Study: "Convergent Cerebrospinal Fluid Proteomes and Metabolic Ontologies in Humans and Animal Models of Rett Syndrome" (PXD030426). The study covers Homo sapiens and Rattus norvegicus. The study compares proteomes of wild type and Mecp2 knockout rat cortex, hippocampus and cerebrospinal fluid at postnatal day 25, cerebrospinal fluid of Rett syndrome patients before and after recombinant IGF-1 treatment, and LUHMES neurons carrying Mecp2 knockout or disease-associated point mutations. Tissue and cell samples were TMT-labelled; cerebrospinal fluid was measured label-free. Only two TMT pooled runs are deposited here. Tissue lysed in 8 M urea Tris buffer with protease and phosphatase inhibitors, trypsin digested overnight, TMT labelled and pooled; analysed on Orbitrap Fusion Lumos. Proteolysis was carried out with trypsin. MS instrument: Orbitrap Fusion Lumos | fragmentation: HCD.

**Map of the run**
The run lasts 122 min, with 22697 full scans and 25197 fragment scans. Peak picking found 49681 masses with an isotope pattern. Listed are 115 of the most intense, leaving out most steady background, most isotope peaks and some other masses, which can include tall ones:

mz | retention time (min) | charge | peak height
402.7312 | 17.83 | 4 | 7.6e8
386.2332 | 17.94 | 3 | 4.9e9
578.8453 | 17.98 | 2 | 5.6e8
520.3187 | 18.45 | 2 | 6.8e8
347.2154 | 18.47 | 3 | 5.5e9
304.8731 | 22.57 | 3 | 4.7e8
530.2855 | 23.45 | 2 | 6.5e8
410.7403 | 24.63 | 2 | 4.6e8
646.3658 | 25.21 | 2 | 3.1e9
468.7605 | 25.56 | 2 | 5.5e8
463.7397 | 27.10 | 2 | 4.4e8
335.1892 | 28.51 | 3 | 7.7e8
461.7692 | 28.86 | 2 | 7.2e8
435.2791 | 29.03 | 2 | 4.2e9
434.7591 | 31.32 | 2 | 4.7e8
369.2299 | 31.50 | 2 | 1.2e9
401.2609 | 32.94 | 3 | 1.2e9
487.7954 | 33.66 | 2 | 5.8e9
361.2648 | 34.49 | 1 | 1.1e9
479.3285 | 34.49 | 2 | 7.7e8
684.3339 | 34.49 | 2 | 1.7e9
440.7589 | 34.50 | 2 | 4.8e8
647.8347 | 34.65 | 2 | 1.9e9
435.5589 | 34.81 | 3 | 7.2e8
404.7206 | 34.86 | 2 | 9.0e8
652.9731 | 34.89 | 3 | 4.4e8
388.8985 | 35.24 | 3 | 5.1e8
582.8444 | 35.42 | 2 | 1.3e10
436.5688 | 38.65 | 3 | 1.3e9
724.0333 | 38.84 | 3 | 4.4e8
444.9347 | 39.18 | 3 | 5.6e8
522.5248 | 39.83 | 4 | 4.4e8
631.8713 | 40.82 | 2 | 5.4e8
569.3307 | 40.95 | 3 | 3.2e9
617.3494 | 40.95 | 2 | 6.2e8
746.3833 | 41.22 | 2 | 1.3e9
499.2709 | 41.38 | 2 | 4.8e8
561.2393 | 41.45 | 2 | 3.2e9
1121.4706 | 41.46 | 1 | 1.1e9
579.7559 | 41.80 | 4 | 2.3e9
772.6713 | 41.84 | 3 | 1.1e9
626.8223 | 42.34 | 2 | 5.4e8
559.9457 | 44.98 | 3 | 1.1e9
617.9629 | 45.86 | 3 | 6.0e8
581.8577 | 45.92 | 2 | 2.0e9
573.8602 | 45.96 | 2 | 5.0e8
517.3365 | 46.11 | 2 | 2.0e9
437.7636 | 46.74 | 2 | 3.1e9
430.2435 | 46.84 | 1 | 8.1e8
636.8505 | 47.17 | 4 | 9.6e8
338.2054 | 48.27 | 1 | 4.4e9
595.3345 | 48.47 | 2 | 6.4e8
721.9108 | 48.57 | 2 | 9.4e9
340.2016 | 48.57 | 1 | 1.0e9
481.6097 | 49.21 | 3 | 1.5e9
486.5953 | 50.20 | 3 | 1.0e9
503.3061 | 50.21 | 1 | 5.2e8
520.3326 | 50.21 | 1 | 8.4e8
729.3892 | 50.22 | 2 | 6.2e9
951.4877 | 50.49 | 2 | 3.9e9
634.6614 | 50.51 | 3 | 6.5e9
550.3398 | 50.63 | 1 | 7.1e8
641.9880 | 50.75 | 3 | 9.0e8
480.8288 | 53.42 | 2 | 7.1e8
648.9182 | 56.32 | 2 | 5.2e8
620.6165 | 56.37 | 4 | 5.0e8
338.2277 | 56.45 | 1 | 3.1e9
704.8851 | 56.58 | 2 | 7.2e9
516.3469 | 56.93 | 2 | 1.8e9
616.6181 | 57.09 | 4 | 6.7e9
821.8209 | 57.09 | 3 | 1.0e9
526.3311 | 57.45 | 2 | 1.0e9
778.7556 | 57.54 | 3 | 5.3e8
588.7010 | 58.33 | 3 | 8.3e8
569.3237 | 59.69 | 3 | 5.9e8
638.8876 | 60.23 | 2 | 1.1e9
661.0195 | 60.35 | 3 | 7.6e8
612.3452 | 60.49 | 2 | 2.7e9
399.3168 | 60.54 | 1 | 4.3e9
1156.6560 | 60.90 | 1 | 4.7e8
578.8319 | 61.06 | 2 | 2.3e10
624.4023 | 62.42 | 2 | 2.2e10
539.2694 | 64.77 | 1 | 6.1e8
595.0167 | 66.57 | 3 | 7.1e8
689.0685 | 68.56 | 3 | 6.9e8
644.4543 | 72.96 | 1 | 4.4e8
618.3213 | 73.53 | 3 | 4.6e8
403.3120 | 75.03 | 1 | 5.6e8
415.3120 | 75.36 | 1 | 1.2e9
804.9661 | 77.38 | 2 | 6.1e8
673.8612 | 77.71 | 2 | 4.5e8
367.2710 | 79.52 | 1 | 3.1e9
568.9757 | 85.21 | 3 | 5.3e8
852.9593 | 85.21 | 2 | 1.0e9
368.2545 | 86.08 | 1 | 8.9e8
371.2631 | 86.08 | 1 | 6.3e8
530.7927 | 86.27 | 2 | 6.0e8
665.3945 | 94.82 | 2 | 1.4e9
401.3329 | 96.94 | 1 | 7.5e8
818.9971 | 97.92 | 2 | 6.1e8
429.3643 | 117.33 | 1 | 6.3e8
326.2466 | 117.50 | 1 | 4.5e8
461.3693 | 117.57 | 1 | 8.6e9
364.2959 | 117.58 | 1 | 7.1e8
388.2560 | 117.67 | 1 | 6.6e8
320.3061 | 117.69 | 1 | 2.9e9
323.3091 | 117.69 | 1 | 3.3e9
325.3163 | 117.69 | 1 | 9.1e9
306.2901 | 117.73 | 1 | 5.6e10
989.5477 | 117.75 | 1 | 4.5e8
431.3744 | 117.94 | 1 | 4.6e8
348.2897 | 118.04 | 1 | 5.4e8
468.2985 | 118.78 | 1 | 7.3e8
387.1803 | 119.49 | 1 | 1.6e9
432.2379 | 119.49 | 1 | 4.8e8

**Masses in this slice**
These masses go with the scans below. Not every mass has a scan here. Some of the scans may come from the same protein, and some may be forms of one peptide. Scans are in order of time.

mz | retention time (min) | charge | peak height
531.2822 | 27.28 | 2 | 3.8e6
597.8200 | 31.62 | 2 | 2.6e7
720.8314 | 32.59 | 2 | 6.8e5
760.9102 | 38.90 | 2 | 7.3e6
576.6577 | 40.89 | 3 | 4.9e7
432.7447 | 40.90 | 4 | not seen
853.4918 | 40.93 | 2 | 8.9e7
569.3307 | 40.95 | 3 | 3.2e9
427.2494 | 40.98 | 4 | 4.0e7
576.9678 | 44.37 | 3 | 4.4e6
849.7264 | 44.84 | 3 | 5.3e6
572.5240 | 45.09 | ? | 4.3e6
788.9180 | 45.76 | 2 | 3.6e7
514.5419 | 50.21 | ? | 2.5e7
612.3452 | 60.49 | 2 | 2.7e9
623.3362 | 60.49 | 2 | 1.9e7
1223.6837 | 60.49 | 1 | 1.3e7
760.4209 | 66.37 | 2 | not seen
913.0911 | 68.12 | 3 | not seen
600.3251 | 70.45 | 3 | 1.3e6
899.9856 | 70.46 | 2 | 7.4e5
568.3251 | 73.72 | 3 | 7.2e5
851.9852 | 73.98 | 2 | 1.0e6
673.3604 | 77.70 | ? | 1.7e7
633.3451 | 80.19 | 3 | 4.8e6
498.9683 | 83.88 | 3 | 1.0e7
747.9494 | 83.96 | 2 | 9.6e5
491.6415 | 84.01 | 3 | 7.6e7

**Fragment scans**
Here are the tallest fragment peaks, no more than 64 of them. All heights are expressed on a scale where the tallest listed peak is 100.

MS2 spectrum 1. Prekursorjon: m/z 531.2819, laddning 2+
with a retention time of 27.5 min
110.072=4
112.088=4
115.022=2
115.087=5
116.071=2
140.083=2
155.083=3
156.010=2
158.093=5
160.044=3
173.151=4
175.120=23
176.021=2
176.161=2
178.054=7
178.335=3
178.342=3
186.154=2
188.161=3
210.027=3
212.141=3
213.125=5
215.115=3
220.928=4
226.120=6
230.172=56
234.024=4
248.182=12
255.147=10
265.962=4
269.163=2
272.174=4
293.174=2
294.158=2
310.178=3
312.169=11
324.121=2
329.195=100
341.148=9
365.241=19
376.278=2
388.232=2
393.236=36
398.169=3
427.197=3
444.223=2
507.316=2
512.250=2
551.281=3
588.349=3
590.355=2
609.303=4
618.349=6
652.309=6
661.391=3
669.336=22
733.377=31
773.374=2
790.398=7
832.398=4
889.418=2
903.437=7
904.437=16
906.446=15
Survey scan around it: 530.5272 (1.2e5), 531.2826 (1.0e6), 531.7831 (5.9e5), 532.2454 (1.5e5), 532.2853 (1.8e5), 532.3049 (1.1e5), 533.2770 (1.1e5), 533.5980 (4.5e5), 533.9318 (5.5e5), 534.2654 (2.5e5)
Top candidate: (tmt)-YPQDGPR
Estimated probability: 0.98
Annotated peaks: 112.088 is imm(R-NH3), 155.083 is int(GP), 158.093 is y1-NH3, 175.120 is y1, 226.120 is int(PQ), 230.172 is tag ion, 255.147 is y2-NH3, 272.174 is y2, 312.169 is y3-NH3, 329.195 is y3, 341.148 is int(PQD), 365.241 is a1, 393.236 is b1, 398.169 is int(PQDG), 427.197 is y4-NH3, 444.223 is y4, 590.355 is a3, 618.349 is b3, 652.309 is y6-NH3, 669.336 is y6, 733.377 is b4, 773.374 is b5-NH3, 790.398 is b5

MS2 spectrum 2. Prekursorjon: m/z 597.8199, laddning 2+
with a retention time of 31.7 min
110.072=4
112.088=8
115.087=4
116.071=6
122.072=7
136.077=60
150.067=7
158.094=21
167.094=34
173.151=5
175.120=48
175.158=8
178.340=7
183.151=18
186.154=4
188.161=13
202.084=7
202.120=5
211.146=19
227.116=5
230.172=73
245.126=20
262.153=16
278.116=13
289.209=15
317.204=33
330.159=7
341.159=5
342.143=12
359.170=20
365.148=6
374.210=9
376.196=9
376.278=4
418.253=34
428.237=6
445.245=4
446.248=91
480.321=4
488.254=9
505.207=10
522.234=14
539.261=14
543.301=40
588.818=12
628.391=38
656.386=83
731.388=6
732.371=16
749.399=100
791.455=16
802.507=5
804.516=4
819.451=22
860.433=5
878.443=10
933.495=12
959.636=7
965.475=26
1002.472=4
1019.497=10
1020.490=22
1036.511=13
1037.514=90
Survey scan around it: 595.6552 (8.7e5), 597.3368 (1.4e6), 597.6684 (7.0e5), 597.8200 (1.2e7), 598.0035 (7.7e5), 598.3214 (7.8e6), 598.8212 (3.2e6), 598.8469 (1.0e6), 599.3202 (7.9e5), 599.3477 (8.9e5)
Top candidate: (tmt)-SEPIYNSR
Estimated probability: 0.99
Annotated peaks: 112.088 is imm(R-NH3), 136.077 is imm(Y), 158.094 is y1-NH3, 175.120 is y1, 183.151 is int(PI-CO), 202.084 is int(NS), 211.146 is int(PI), 230.172 is tag ion, 245.126 is y2-NH3, 262.153 is y2, 278.116 is int(YN), 289.209 is a1, 317.204 is b1, 359.170 is y3-NH3, 365.148 is int(YNS), 374.210 is int(PIY), 376.196 is y3, 418.253 is a2, 428.237 is b2-H2O, 446.248 is b2, 488.254 is int(PIYN), 522.234 is y4-NH3, 539.261 is y4, 543.301 is b3, 588.818 is p-H2O++, 628.391 is a4, 656.386 is b4, 731.388 is y6-H2O, 732.371 is y6-NH3, 749.399 is y6, 791.455 is a5, 819.451 is b5, 860.433 is y7-H2O, 878.443 is y7, 933.495 is b6

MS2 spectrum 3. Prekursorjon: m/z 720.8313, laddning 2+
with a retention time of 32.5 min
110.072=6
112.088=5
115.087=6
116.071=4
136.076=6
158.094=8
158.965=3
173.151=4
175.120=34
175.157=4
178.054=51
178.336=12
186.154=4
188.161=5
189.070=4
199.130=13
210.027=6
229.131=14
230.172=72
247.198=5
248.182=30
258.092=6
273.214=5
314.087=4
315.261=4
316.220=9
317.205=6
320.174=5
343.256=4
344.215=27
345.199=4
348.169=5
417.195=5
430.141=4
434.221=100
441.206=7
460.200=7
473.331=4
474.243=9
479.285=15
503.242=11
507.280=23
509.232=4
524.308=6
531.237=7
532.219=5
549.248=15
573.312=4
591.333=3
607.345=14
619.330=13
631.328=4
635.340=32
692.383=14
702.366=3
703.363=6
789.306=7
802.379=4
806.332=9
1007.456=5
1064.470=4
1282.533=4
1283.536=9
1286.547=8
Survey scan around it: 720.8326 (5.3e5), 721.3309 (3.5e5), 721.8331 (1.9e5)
Top candidate: (tmt)-NYQPC(cam)N(deam)GMAR
Estimated probability: 0.99
Annotated peaks: 112.088 is imm(R-NH3), 136.076 is imm(Y), 158.094 is y1-NH3, 175.120 is y1, 189.070 is int(GM), 229.131 is y2-NH3, 230.172 is tag ion, 258.092 is int(PC(cam)), 316.220 is a1, 344.215 is b1, 417.195 is y4-NH3, 430.141 is int(PC(cam)N(deam)G), 434.221 is y4, 479.285 is a2, 507.280 is b2, 532.219 is y5-NH3, 549.248 is y5, 607.345 is a3, 635.340 is b3, 789.306 is y7-NH3, 806.332 is y7, 1007.456 is b6, 1064.470 is b7

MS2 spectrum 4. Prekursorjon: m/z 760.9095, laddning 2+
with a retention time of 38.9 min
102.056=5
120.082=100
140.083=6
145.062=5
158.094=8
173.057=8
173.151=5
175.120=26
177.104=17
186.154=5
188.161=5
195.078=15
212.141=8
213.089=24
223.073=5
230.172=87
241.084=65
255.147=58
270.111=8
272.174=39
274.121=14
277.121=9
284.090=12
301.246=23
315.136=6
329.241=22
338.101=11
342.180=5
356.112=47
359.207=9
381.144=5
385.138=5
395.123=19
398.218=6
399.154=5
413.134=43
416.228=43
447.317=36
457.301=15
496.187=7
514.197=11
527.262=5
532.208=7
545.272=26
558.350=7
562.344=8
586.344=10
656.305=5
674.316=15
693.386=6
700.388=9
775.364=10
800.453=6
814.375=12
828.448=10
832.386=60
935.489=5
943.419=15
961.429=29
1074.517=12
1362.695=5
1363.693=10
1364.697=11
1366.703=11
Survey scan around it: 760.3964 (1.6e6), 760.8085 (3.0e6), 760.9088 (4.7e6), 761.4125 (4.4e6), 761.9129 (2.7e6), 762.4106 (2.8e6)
Top candidate: unidentified

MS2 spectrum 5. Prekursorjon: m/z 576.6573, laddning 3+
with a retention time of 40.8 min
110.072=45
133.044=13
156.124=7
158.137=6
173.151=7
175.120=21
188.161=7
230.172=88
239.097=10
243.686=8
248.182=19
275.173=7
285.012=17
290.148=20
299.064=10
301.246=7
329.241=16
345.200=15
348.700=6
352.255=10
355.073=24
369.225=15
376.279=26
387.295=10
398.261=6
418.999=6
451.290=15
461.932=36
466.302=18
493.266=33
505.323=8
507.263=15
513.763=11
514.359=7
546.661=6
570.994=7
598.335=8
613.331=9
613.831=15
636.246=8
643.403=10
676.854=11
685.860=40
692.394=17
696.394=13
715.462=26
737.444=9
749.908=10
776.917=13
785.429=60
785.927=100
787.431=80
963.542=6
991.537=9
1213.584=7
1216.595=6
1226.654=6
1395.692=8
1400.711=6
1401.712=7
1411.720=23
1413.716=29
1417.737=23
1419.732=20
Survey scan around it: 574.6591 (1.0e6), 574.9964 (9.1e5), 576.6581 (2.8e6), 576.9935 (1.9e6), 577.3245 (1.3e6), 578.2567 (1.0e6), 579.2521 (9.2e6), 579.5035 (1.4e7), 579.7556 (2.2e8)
Top candidate: (tmt)-DK(tmt)C(cam)EPLEK(tmt) plus a sodium ion in place of a proton (+21.982 Da), site not determined
Estimated probability: 0.40
Annotated peaks: 133.044 is imm(C(cam)), 230.172 is tag ion, 345.200 is b1, 376.279 is y1, 461.932 is y7+++, 505.323 is y2, 507.263 is b4++, 513.763 is y6++, 676.854 is b7++, 692.394 is y7++, 715.462 is y4

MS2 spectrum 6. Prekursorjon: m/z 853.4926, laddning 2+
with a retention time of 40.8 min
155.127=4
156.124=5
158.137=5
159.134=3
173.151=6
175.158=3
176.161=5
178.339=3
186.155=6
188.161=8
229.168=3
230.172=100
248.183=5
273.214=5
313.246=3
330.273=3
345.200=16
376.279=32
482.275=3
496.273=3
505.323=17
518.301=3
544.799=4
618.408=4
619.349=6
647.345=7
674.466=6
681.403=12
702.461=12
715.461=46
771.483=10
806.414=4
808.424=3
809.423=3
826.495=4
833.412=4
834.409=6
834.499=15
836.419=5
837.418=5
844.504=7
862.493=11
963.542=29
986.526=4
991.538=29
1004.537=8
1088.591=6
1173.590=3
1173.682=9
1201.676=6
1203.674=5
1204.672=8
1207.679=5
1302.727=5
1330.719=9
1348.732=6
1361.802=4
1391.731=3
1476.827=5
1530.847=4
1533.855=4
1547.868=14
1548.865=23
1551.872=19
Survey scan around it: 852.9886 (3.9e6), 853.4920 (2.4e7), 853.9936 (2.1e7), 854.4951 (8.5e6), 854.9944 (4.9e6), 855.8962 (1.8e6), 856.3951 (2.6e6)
Top candidate: (tmt)-DK(tmt)C(cam)EPLEK(tmt)
Estimated probability: 0.99
Annotated peaks: 230.172 is tag ion, 345.200 is b1, 376.279 is y1, 496.273 is b4++, 505.323 is y2, 518.301 is int(K(tmt)C(cam)), 544.799 is b5++, 618.408 is y3, 647.345 is int(K(tmt)C(cam)E), 674.466 is a2, 681.403 is y7++, 702.461 is b2, 715.461 is y4, 826.495 is y5-H2O, 834.499 is a3, 844.504 is y5, 862.493 is b3, 963.542 is a4, 986.526 is y6-H2O, 991.538 is b4, 1004.537 is y6, 1088.591 is b5, 1173.682 is a6, 1201.676 is b6, 1302.727 is a7, 1330.719 is b7, 1361.802 is y7

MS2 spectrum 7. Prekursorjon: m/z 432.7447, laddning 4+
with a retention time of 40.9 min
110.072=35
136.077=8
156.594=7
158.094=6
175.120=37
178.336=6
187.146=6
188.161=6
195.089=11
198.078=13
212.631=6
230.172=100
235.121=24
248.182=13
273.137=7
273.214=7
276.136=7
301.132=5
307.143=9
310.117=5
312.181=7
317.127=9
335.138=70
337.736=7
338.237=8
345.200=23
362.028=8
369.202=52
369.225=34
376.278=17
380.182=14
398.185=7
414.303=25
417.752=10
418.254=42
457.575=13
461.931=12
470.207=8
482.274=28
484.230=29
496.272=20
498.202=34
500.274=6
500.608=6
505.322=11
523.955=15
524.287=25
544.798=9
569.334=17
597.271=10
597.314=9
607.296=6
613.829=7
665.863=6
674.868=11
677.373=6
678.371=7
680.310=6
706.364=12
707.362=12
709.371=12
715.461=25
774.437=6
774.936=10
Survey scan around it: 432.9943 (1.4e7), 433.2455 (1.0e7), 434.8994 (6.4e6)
Top candidate: (tmt)-DK(tmt)C(cam)EPLEK(tmt) with a sodium ion in place of a proton (+21.982 Da) (unlocalised)
Estimated probability: 0.35
Annotated peaks: 230.172 is tag ion, 345.200 is b1, 369.225 is y4++, 376.278 is y1, 461.931 is y7+++, 496.272 is b4++, 544.798 is b5++

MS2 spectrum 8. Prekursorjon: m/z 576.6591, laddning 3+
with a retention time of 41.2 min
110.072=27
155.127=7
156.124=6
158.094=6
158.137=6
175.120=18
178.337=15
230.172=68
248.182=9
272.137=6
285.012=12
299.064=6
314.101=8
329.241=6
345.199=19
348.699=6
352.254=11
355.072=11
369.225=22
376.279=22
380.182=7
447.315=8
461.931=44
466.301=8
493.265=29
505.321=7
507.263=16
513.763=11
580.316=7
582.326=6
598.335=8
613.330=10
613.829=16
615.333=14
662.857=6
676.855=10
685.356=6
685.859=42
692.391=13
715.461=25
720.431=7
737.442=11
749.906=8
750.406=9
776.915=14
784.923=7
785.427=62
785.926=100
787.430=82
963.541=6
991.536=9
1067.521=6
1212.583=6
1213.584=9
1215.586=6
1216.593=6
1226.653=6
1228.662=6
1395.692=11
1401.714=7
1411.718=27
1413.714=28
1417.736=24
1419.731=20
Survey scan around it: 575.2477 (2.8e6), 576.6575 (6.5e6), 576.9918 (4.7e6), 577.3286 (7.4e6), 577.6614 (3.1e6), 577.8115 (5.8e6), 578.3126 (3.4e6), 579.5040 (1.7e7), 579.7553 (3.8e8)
Top candidate: (tmt)-DK(tmt)C(cam)EPLEK(tmt) with a sodium ion in place of a proton (+21.982 Da); the site is not settled
Estimated probability: 0.40
Annotated peaks: 230.172 is tag ion, 345.199 is b1, 376.279 is y1, 461.931 is y7+++, 505.321 is y2, 507.263 is b4++, 513.763 is y6++, 676.855 is b7++, 692.391 is y7++, 715.461 is y4

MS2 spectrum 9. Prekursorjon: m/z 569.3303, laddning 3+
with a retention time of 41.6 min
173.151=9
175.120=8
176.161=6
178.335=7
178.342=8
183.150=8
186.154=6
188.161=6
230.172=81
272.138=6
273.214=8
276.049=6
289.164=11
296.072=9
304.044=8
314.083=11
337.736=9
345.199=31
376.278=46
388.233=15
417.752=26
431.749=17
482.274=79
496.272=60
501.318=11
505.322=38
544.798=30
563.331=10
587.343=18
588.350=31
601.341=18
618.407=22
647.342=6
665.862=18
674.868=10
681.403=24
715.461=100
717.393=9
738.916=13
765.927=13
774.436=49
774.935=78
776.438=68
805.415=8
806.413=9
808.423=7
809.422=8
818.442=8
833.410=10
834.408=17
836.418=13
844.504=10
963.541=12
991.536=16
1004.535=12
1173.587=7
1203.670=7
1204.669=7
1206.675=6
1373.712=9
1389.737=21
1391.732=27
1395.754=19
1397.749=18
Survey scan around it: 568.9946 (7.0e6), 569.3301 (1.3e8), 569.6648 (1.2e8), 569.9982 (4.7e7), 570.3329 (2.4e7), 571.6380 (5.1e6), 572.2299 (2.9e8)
The same neutral mass as scan 6, in a different charge state. Shared peaks include scan 6's b5++, y1, y2, y3, y4, y5, y6 and y7++.
Top candidate: (tmt)-DK(tmt)C(cam)EPLEK(tmt)
Estimated probability: 0.99
Annotated peaks: 230.172 is tag ion, 345.199 is b1, 376.278 is y1, 431.749 is b3++, 496.272 is b4++, 505.322 is y2, 544.798 is b5++, 563.331 is p-H2O+++, 601.341 is b6++, 618.407 is y3, 647.342 is int(K(tmt)C(cam)E), 665.862 is b7++, 681.403 is y7++, 715.461 is y4, 844.504 is y5, 963.541 is a4, 991.536 is b4, 1004.535 is y6

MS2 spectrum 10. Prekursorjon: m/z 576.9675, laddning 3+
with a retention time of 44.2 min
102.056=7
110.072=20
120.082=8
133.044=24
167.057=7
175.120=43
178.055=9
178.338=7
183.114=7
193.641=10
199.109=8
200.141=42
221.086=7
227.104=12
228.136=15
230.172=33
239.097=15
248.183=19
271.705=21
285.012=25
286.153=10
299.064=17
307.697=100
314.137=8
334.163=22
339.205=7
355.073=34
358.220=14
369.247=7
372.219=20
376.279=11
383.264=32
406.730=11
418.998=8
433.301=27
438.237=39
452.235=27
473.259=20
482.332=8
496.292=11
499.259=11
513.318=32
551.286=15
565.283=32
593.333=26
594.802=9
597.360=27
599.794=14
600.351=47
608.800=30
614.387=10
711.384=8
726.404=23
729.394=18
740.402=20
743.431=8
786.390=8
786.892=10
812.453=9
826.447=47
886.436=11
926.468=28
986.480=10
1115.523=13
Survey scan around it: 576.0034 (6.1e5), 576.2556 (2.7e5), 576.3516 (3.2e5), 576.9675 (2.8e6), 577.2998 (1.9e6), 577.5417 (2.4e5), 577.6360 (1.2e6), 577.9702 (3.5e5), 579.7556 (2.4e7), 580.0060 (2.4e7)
Top candidate: (tmt)-RLDQ(deam)C(cam)PESPLQR
Estimated probability: 0.99
Annotated peaks: 102.056 is imm(E), 133.044 is imm(C(cam)), 175.120 is y1, 193.641 is b1++, 199.109 is int(PE-CO), 227.104 is int(PE), 230.172 is tag ion, 286.153 is y2-NH3, 307.697 is b3++, 314.137 is int(PES), 339.205 is int(PLQ), 372.219 is b4++, 452.235 is b5++, 482.332 is b2-NH3, 496.292 is y4-NH3, 513.318 is y4, 565.283 is b7++, 597.360 is b3-NH3, 599.794 is b8-H2O++, 600.351 is y5, 608.800 is b8++, 614.387 is b3, 711.384 is y6-H2O, 726.404 is b4-NH3, 729.394 is y6, 743.431 is b4, 826.447 is y7, 886.436 is b5-NH3, 986.480 is y8, 1115.523 is y9

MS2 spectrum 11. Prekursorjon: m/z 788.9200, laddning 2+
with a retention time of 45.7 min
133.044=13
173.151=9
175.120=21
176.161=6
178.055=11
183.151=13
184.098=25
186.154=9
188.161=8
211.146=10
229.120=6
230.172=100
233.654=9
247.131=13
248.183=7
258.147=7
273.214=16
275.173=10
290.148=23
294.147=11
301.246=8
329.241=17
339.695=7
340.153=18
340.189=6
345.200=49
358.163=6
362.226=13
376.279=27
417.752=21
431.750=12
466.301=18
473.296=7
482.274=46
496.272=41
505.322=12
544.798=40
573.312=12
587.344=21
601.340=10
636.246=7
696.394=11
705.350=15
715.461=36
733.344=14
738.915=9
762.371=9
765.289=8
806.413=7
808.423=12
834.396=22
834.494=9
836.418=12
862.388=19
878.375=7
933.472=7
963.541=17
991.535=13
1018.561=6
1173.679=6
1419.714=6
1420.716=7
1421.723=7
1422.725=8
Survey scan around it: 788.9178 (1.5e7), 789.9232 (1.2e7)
Relative to scan 9, this peptide measures about 129.14 Da lighter. The peaks in common include scan 9's b1, y1, y2 and y4. Shifted by that mass: scan 9's b4 to 862.388.
Top candidate: (tmt)-DK(succ)C(cam)EPLEK(tmt)
Estimated probability: 0.90
Annotated peaks: 133.044 is imm(C(cam)), 230.172 is tag ion, 345.200 is b1, 376.279 is y1, 505.322 is y2, 573.312 is b2, 705.350 is a3, 715.461 is y4, 733.344 is b3, 834.396 is a4, 862.388 is b4

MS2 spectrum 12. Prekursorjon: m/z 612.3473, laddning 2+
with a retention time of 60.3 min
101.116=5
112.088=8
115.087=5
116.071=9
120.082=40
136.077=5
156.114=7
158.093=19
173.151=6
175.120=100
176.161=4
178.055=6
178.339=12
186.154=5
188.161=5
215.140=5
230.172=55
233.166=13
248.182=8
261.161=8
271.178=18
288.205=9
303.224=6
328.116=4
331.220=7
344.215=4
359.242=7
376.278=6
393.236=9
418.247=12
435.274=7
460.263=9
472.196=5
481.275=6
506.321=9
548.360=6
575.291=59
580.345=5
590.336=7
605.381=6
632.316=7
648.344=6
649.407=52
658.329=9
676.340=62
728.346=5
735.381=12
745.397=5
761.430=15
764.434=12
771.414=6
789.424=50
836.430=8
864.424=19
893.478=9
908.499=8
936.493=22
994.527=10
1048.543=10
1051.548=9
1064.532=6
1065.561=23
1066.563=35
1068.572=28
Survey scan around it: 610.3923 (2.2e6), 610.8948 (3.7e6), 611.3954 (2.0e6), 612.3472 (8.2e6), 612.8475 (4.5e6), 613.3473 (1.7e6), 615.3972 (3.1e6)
Top candidate: (tmt)-TEDTIFLR
Estimated probability: 0.99
Annotated peaks: 112.088 is imm(R-NH3), 120.082 is imm(F), 158.093 is y1-NH3, 175.120 is y1, 215.140 is int(TI), 230.172 is tag ion, 233.166 is int(IF-CO), 261.161 is int(IF), 271.178 is y2-NH3, 288.205 is y2, 303.224 is a1, 331.220 is b1, 418.247 is y3-NH3, 435.274 is y3, 460.263 is b2, 548.360 is y4, 575.291 is b3, 648.344 is a4, 649.407 is y5, 658.329 is b4-H2O, 676.340 is b4, 761.430 is a5, 764.434 is y6, 771.414 is b5-H2O, 789.424 is b5, 893.478 is y7, 908.499 is a6, 936.493 is b6

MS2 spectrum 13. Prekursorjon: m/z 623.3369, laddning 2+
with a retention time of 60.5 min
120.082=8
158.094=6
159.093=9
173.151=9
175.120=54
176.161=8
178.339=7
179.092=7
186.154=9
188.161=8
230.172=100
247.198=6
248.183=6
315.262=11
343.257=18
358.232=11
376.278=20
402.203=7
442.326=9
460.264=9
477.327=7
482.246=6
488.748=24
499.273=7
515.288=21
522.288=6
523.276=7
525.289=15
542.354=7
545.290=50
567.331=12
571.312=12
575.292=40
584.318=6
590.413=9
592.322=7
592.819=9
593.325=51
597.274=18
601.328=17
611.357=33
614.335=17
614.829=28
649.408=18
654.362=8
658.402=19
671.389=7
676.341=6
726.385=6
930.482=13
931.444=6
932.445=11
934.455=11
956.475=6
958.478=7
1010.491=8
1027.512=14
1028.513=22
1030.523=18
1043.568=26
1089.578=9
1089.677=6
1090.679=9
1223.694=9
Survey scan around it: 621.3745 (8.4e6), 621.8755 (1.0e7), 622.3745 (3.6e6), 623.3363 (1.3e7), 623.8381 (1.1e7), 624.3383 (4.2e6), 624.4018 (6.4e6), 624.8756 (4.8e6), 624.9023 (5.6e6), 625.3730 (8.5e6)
Compared with scan 12, this peptide measures about 21.98 Da heavier. Shared peaks include scan 12's b2, y1 and y5. Moved by the same mass: that scan's b3 to 597.274, b6 to 958.478.
Top candidate: (tmt)-TEDTIFLR, carrying a sodium ion in place of a proton (+21.982 Da) at an undetermined site
Estimated probability: 0.55
Annotated peaks: 120.082 is imm(F), 158.094 is y1-NH3, 175.120 is y1, 230.172 is tag ion, 460.264 is b2, 597.274 is b3, 614.335 is p-H2O++, 614.829 is p-NH3++, 649.408 is y5, 930.482 is a6, 958.478 is b6

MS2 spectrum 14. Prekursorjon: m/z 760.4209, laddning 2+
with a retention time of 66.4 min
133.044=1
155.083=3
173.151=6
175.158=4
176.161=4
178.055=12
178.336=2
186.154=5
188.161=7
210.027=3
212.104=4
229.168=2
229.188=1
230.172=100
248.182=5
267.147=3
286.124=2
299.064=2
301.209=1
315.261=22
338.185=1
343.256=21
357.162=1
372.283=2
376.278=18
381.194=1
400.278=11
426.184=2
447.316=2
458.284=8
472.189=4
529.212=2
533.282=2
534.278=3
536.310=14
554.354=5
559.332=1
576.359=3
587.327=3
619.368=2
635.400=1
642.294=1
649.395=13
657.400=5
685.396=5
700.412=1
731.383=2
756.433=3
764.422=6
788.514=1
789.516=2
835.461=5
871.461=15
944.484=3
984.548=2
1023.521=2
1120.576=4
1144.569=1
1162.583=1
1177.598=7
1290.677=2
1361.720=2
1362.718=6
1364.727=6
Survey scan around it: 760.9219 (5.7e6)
Top candidate: (tmt)-LGPGMADIC(cam)K(tmt)
Estimated probability: 0.99
Annotated peaks: 133.044 is imm(C(cam)), 212.104 is int(GPG), 230.172 is tag ion, 286.124 is int(PGM), 315.261 is a1, 343.256 is b1, 357.162 is int(PGMA), 372.283 is a2, 376.278 is y1, 400.278 is b2, 472.189 is int(PGMAD), 536.310 is y2, 554.354 is b4, 649.395 is y3, 657.400 is a5, 685.396 is b5, 756.433 is b6, 764.422 is y4, 835.461 is y5, 871.461 is b7, 984.548 is b8, 1023.521 is y7, 1120.576 is y8, 1144.569 is b9, 1177.598 is y9

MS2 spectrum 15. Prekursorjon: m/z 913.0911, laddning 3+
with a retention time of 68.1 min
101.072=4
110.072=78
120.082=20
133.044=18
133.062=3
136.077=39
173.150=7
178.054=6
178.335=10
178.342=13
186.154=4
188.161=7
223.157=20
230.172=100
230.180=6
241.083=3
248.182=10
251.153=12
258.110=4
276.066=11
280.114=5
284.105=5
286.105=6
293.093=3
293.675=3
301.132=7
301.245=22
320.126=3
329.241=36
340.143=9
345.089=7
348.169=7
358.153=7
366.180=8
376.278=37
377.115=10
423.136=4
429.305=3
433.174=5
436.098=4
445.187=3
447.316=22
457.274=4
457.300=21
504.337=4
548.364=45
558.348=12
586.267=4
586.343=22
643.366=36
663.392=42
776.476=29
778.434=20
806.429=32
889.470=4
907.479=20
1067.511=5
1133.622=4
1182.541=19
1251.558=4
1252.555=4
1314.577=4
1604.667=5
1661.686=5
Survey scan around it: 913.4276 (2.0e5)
Top candidate: (tmt)-VQEGYTC(cam)DC(cam)FDGYHLDTAK(tmt)
Estimated probability: 0.99
Annotated peaks: 101.072 is imm(Q), 110.072 is imm(H), 120.082 is imm(F), 133.044 is imm(C(cam)), 136.077 is imm(Y), 223.157 is int(HL-CO), 230.172 is tag ion, 251.153 is int(HL), 258.110 is int(QE), 276.066 is int(C(cam)D), 301.132 is int(YH), 301.245 is a1, 320.126 is int(FDG), 329.241 is b1, 358.153 is int(GYH), 366.180 is int(HLD), 376.278 is y1, 377.115 is int(TC(cam)D), 423.136 is int(DC(cam)F), 429.305 is a2, 436.098 is int(C(cam)DC(cam)), 447.316 is y2, 457.274 is y6++, 457.300 is b2, 548.364 is y3, 558.348 is a3, 586.343 is b3, 643.366 is b4, 663.392 is y4, 776.476 is y5, 778.434 is a5, 806.429 is b5, 889.470 is b6-H2O, 907.479 is b6, 1067.511 is b7, 1133.622 is y8, 1182.541 is b8, 1604.667 is b11, 1661.686 is b12

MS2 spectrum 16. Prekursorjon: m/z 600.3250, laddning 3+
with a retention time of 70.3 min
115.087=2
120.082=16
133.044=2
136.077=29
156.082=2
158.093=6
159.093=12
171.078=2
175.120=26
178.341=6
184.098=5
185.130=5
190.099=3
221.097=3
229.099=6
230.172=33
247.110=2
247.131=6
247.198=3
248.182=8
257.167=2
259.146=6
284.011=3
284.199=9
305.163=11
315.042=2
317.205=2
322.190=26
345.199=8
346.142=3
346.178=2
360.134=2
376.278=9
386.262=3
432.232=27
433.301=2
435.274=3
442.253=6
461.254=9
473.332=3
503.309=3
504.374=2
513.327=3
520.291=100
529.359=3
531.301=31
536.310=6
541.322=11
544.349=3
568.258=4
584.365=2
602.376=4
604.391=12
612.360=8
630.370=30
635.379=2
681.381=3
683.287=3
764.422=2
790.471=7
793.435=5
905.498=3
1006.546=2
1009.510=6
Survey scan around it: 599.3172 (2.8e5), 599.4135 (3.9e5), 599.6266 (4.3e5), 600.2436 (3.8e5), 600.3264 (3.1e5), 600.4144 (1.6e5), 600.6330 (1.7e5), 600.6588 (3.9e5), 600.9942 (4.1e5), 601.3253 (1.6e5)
Top candidate: (tmt)-SDVVYTDWK(succ)K(tmt)
Estimated probability: 0.90
Annotated peaks: 136.077 is imm(Y), 159.093 is imm(W), 230.172 is tag ion, 317.205 is b1, 376.278 is y1, 432.232 is b2, 503.309 is a3, 531.301 is b3, 602.376 is a4, 604.391 is y2, 612.360 is b4-H2O, 630.370 is b4, 790.471 is y3, 793.435 is b5, 905.498 is y4, 1006.546 is y5, 1009.510 is b7

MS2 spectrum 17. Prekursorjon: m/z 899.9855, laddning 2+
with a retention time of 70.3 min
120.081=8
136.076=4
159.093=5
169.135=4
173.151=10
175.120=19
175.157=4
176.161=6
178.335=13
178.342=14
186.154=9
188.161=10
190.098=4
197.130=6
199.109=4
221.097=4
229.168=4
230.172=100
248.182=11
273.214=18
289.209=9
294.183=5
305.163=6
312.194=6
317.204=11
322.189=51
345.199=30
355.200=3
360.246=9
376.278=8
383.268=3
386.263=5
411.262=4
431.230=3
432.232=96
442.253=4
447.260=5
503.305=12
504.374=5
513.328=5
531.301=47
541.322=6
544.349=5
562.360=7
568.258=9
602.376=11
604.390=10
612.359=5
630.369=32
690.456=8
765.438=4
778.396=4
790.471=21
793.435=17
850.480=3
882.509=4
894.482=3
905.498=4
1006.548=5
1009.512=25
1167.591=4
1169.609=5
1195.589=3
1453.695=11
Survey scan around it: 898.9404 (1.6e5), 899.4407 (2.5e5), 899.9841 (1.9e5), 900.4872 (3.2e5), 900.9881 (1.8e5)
Same neutral mass as scan 16, in a different charge state and at about the same time. Shared peaks include scan 16's b4, b5, b7, y1, y2, y3, y4 and y5.
Top candidate: (tmt)-SDVVYTDWK(succ)K(tmt)
Estimated probability: 0.90
Annotated peaks: 136.076 is imm(Y), 159.093 is imm(W), 230.172 is tag ion, 289.209 is a1, 317.204 is b1, 376.278 is y1, 432.232 is b2, 503.305 is a3, 531.301 is b3, 602.376 is a4, 604.390 is y2, 612.359 is b4-H2O, 630.369 is b4, 765.438 is a5, 790.471 is y3, 793.435 is b5, 894.482 is b6, 905.498 is y4, 1006.548 is y5, 1009.512 is b7, 1167.591 is a8, 1169.609 is y6, 1195.589 is b8

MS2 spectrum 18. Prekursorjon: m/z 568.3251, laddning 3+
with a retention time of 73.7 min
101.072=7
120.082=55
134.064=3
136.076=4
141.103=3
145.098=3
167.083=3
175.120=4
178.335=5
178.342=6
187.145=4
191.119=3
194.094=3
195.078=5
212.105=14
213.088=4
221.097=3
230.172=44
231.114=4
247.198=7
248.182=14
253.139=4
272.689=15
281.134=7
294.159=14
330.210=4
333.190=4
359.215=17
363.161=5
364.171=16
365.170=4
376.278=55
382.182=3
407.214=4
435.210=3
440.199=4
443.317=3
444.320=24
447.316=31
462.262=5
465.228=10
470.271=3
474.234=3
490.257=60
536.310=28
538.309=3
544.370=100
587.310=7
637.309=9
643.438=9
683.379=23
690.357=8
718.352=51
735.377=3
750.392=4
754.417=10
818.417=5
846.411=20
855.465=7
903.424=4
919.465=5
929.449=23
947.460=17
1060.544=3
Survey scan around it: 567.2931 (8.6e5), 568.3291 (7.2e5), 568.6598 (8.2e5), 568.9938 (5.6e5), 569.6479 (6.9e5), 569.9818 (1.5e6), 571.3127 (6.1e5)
Top candidate: (tmt)-EMPMQTLVPAK(tmt)
Estimated probability: 0.99
Annotated peaks: 101.072 is imm(Q), 230.172 is tag ion, 272.689 is y3++, 359.215 is b1, 376.278 is y1, 447.316 is y2, 462.262 is a2, 490.257 is b2, 544.370 is y3, 587.310 is b3, 643.438 is y4, 690.357 is a4, 718.352 is b4, 818.417 is a5, 846.411 is b5, 919.465 is a6, 929.449 is b6-H2O, 947.460 is b6, 1060.544 is b7

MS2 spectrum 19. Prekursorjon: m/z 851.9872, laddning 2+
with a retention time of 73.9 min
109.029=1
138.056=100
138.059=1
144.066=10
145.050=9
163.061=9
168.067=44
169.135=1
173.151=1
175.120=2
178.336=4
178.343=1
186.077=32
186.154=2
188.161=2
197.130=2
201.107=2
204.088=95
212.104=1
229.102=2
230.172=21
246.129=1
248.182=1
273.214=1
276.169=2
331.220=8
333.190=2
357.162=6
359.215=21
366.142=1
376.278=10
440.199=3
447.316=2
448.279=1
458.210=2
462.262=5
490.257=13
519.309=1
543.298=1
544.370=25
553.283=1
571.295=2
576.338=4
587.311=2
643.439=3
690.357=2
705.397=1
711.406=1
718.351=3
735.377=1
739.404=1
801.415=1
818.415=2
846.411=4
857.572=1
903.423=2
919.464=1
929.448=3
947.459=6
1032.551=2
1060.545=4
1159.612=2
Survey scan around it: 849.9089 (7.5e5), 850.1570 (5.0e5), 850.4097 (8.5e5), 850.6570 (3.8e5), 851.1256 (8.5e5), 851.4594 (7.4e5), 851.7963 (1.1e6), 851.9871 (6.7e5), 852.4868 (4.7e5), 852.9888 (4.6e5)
Same neutral mass as scan 18, at another charge and at about the same time. Shared peaks include scan 18's b4, b5, b6, b7, y1, y2, y3 and y4.
Top candidate: (tmt)-EMPMQTLVPAK(tmt)
Estimated probability: 0.99
Annotated peaks: 230.172 is tag ion, 331.220 is a1, 357.162 is int(PMQ), 359.215 is b1, 376.278 is y1, 447.316 is y2, 458.210 is int(PMQT), 462.262 is a2, 490.257 is b2, 544.370 is y3, 571.295 is int(PMQTL), 587.311 is b3, 643.439 is y4, 690.357 is a4, 718.351 is b4, 818.415 is a5, 846.411 is b5, 857.572 is y6, 919.464 is a6, 929.448 is b6-H2O, 947.459 is b6, 1032.551 is a7, 1060.545 is b7, 1159.612 is b8

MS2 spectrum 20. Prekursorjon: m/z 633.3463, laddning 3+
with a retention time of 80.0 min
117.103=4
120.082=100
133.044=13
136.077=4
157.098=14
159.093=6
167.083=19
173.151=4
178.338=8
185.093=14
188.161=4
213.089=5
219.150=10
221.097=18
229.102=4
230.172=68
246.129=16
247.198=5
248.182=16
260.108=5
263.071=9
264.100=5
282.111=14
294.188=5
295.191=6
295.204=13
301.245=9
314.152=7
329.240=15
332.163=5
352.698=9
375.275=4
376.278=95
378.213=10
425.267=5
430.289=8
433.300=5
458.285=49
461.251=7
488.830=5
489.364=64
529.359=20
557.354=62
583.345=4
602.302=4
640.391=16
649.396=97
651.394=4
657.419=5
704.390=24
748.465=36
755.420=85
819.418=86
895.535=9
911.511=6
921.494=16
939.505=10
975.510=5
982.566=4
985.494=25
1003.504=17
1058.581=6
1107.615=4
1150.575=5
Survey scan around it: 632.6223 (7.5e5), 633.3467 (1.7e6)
Top candidate: (tmt)-VEVM(ox)DPSFVC(cam)LK(tmt)
Estimated probability: 0.99
Annotated peaks: 120.082 is imm(F), 133.044 is imm(C(cam)), 157.098 is int(PS-CO), 167.083 is int(PS-H2O), 185.093 is int(PS), 213.089 is int(DP), 230.172 is tag ion, 260.108 is int(VC(cam)), 263.071 is int(M(ox)D), 301.245 is a1, 314.152 is int(PSF-H2O), 329.240 is b1, 332.163 is int(PSF), 376.278 is y1, 430.289 is a2, 458.285 is b2, 489.364 is y2, 529.359 is a3, 557.354 is b3, 640.391 is b4-CH4SO, 649.396 is y3, 704.390 is b4, 748.465 is y4, 755.420 is b5-CH4SO, 819.418 is b5, 895.535 is y5, 939.505 is b7-CH4SO, 975.510 is a7, 982.566 is y6, 985.494 is b7-H2O, 1003.504 is b7, 1150.575 is b8

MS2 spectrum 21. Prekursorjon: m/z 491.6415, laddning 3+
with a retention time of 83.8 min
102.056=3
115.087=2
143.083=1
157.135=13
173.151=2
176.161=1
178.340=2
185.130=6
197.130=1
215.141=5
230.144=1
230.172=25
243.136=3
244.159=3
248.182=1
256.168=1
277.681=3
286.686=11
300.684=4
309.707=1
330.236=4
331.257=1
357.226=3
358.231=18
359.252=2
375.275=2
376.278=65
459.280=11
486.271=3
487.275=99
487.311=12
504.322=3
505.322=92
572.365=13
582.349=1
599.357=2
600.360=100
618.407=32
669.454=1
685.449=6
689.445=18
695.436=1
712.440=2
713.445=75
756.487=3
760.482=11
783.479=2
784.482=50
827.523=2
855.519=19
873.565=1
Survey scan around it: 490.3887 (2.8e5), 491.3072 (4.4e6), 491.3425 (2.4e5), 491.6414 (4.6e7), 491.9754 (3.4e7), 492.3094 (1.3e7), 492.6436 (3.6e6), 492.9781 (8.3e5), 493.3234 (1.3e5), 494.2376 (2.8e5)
Top candidate: (tmt)-QEILAALEK(tmt)
Estimated probability: 0.99
Annotated peaks: 102.056 is imm(E), 115.087 is int(AA-CO), 143.083 is int(AA), 157.135 is int(LA-CO), 185.130 is int(LA), 215.141 is int(EI-CO), 230.172 is tag ion, 243.136 is int(EI), 244.159 is y2-H2O++, 256.168 is int(LAA), 309.707 is y3++, 330.236 is a1, 358.231 is b1, 359.252 is y1-NH3, 376.278 is y1, 459.280 is a2, 487.275 is b2, 487.311 is y2-H2O, 505.322 is y2, 572.365 is a3, 582.349 is b3-H2O, 600.360 is b3, 618.407 is y3, 685.449 is a4, 689.445 is y4, 695.436 is b4-H2O, 713.445 is b4, 756.487 is a5, 760.482 is y5, 784.482 is b5, 827.523 is a6, 855.519 is b6, 873.565 is y6

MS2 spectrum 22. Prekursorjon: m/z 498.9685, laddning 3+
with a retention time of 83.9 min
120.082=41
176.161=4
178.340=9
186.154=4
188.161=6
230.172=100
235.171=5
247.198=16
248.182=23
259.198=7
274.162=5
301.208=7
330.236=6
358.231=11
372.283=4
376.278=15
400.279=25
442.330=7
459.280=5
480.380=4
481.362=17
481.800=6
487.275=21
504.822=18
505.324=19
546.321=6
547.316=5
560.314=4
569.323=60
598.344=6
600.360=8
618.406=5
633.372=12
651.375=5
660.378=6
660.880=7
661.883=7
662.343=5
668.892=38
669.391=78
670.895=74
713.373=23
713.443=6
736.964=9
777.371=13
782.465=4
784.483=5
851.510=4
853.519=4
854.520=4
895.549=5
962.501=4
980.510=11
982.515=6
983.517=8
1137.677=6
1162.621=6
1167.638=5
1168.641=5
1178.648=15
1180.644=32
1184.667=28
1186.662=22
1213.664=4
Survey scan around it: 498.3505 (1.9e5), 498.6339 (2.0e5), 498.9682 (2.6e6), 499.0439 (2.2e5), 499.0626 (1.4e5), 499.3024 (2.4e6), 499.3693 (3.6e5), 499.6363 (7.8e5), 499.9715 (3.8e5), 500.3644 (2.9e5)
Top candidate: unassigned

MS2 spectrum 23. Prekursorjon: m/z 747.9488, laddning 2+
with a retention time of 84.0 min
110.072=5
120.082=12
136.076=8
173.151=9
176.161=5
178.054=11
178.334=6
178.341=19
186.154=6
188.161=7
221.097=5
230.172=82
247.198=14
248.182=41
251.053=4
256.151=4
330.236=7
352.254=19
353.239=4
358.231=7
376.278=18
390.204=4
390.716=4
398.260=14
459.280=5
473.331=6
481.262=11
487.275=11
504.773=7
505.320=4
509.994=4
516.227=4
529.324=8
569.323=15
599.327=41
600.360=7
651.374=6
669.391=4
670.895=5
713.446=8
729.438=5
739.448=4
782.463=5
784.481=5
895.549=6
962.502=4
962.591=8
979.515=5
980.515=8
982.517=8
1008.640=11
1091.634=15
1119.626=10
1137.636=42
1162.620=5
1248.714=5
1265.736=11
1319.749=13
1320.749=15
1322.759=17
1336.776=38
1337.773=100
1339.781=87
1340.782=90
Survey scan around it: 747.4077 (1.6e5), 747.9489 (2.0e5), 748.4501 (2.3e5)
Top candidate: (tmt)-QEILAALEK(tmt), carrying a sodium ion in place of a proton (+21.982 Da) at an undetermined site
Estimated probability: 0.40
Annotated peaks: 230.172 is tag ion, 330.236 is a1, 358.231 is b1, 376.278 is y1, 459.280 is a2, 487.275 is b2, 600.360 is b3, 713.446 is b4, 739.448 is p-NH3++, 782.463 is y5, 784.481 is b5, 895.549 is y6, 1008.640 is y7, 1091.634 is a8, 1119.626 is b8

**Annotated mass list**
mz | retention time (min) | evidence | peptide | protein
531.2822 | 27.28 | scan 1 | (tmt)-YPQDGPR | PSAP
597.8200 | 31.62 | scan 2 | (tmt)-SEPIYNSR | KPRP (or a close relative)
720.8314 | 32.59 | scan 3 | (tmt)-NYQPC(cam)N(deam)GMAR | DNASE2
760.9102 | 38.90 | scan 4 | unknown | -
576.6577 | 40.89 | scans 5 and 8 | (tmt)-DK(tmt)C(cam)EPLEK(tmt), carrying a sodium ion in place of a proton (+21.982 Da) at an undetermined site (only a guess) | ORM1 (or a close relative), if the peptide is right
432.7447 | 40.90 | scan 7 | (tmt)-DK(tmt)C(cam)EPLEK(tmt) with a sodium ion in place of a proton (+21.982 Da); the site is not settled (only a guess) | ORM1 (or a close relative), if the peptide is right
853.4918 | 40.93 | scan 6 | (tmt)-DK(tmt)C(cam)EPLEK(tmt) | ORM1 (or a close relative)
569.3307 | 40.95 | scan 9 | (tmt)-DK(tmt)C(cam)EPLEK(tmt) | ORM1 (or a close relative)
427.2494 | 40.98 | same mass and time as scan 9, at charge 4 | (tmt)-DK(tmt)C(cam)EPLEK(tmt) | ORM1 (or a close relative)
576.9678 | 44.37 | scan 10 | (tmt)-RLDQ(deam)C(cam)PESPLQR | KPRP (or a close relative)
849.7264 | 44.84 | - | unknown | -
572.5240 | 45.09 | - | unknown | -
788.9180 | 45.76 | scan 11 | (tmt)-DK(succ)C(cam)EPLEK(tmt) | ORM1 (or a close relative)
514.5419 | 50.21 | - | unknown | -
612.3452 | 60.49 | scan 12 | (tmt)-TEDTIFLR | ORM1 (or a close relative)
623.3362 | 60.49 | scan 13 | (tmt)-TEDTIFLR with a sodium ion in place of a proton (+21.982 Da) (unlocalised) (uncertain) | ORM1 (or a close relative), if the peptide is right
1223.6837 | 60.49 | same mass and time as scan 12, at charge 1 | (tmt)-TEDTIFLR | ORM1 (or a close relative)
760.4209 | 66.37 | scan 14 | (tmt)-LGPGMADIC(cam)K(tmt) | PSAP
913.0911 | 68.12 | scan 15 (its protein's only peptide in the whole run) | (tmt)-VQEGYTC(cam)DC(cam)FDGYHLDTAK(tmt) | LTBP1 (rests on one peptide)
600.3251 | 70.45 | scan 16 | (tmt)-SDVVYTDWK(succ)K(tmt) | ORM1
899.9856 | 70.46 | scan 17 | (tmt)-SDVVYTDWK(succ)K(tmt) | ORM1
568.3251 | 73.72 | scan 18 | (tmt)-EMPMQTLVPAK(tmt) | PSAP
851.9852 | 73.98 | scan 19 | (tmt)-EMPMQTLVPAK(tmt) | PSAP
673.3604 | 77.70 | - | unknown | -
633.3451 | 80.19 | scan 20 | (tmt)-VEVM(ox)DPSFVC(cam)LK(tmt) | PSAP
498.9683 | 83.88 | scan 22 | unknown | -
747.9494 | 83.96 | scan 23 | (tmt)-QEILAALEK(tmt) with a sodium ion in place of a proton (+21.982 Da); the site is not settled (only a guess) | PSAP, if the peptide is right
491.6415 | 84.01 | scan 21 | (tmt)-QEILAALEK(tmt) | PSAP

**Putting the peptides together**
- Scans 1, 14, 18, 19, 20 and 21: 5 peptides of Prosaposin (PSAP, P07602, Homo sapiens). These scans cover residues 180-186, 233-242, 276-286, 430-438 and 467-478 of its 524 residues. Scan 23 may belong here too.
- Scans 2 and 10: 2 peptides of Keratinocyte proline-rich protein (KPRP, Q5T749, Homo sapiens). These scans cover residues 301-308 and 387-398 of its 579 residues.
- Scans 6, 9, 11, 12, 16 and 17: 3 peptides of Alpha-1-acid glycoprotein 1 (ORM1, P02763, Homo sapiens). These scans cover residues 74-81 and 171-188 of its 201 residues. 2 of the peptides could also come from a close relative. Scans 5, 7, 8 and 13 may belong here too.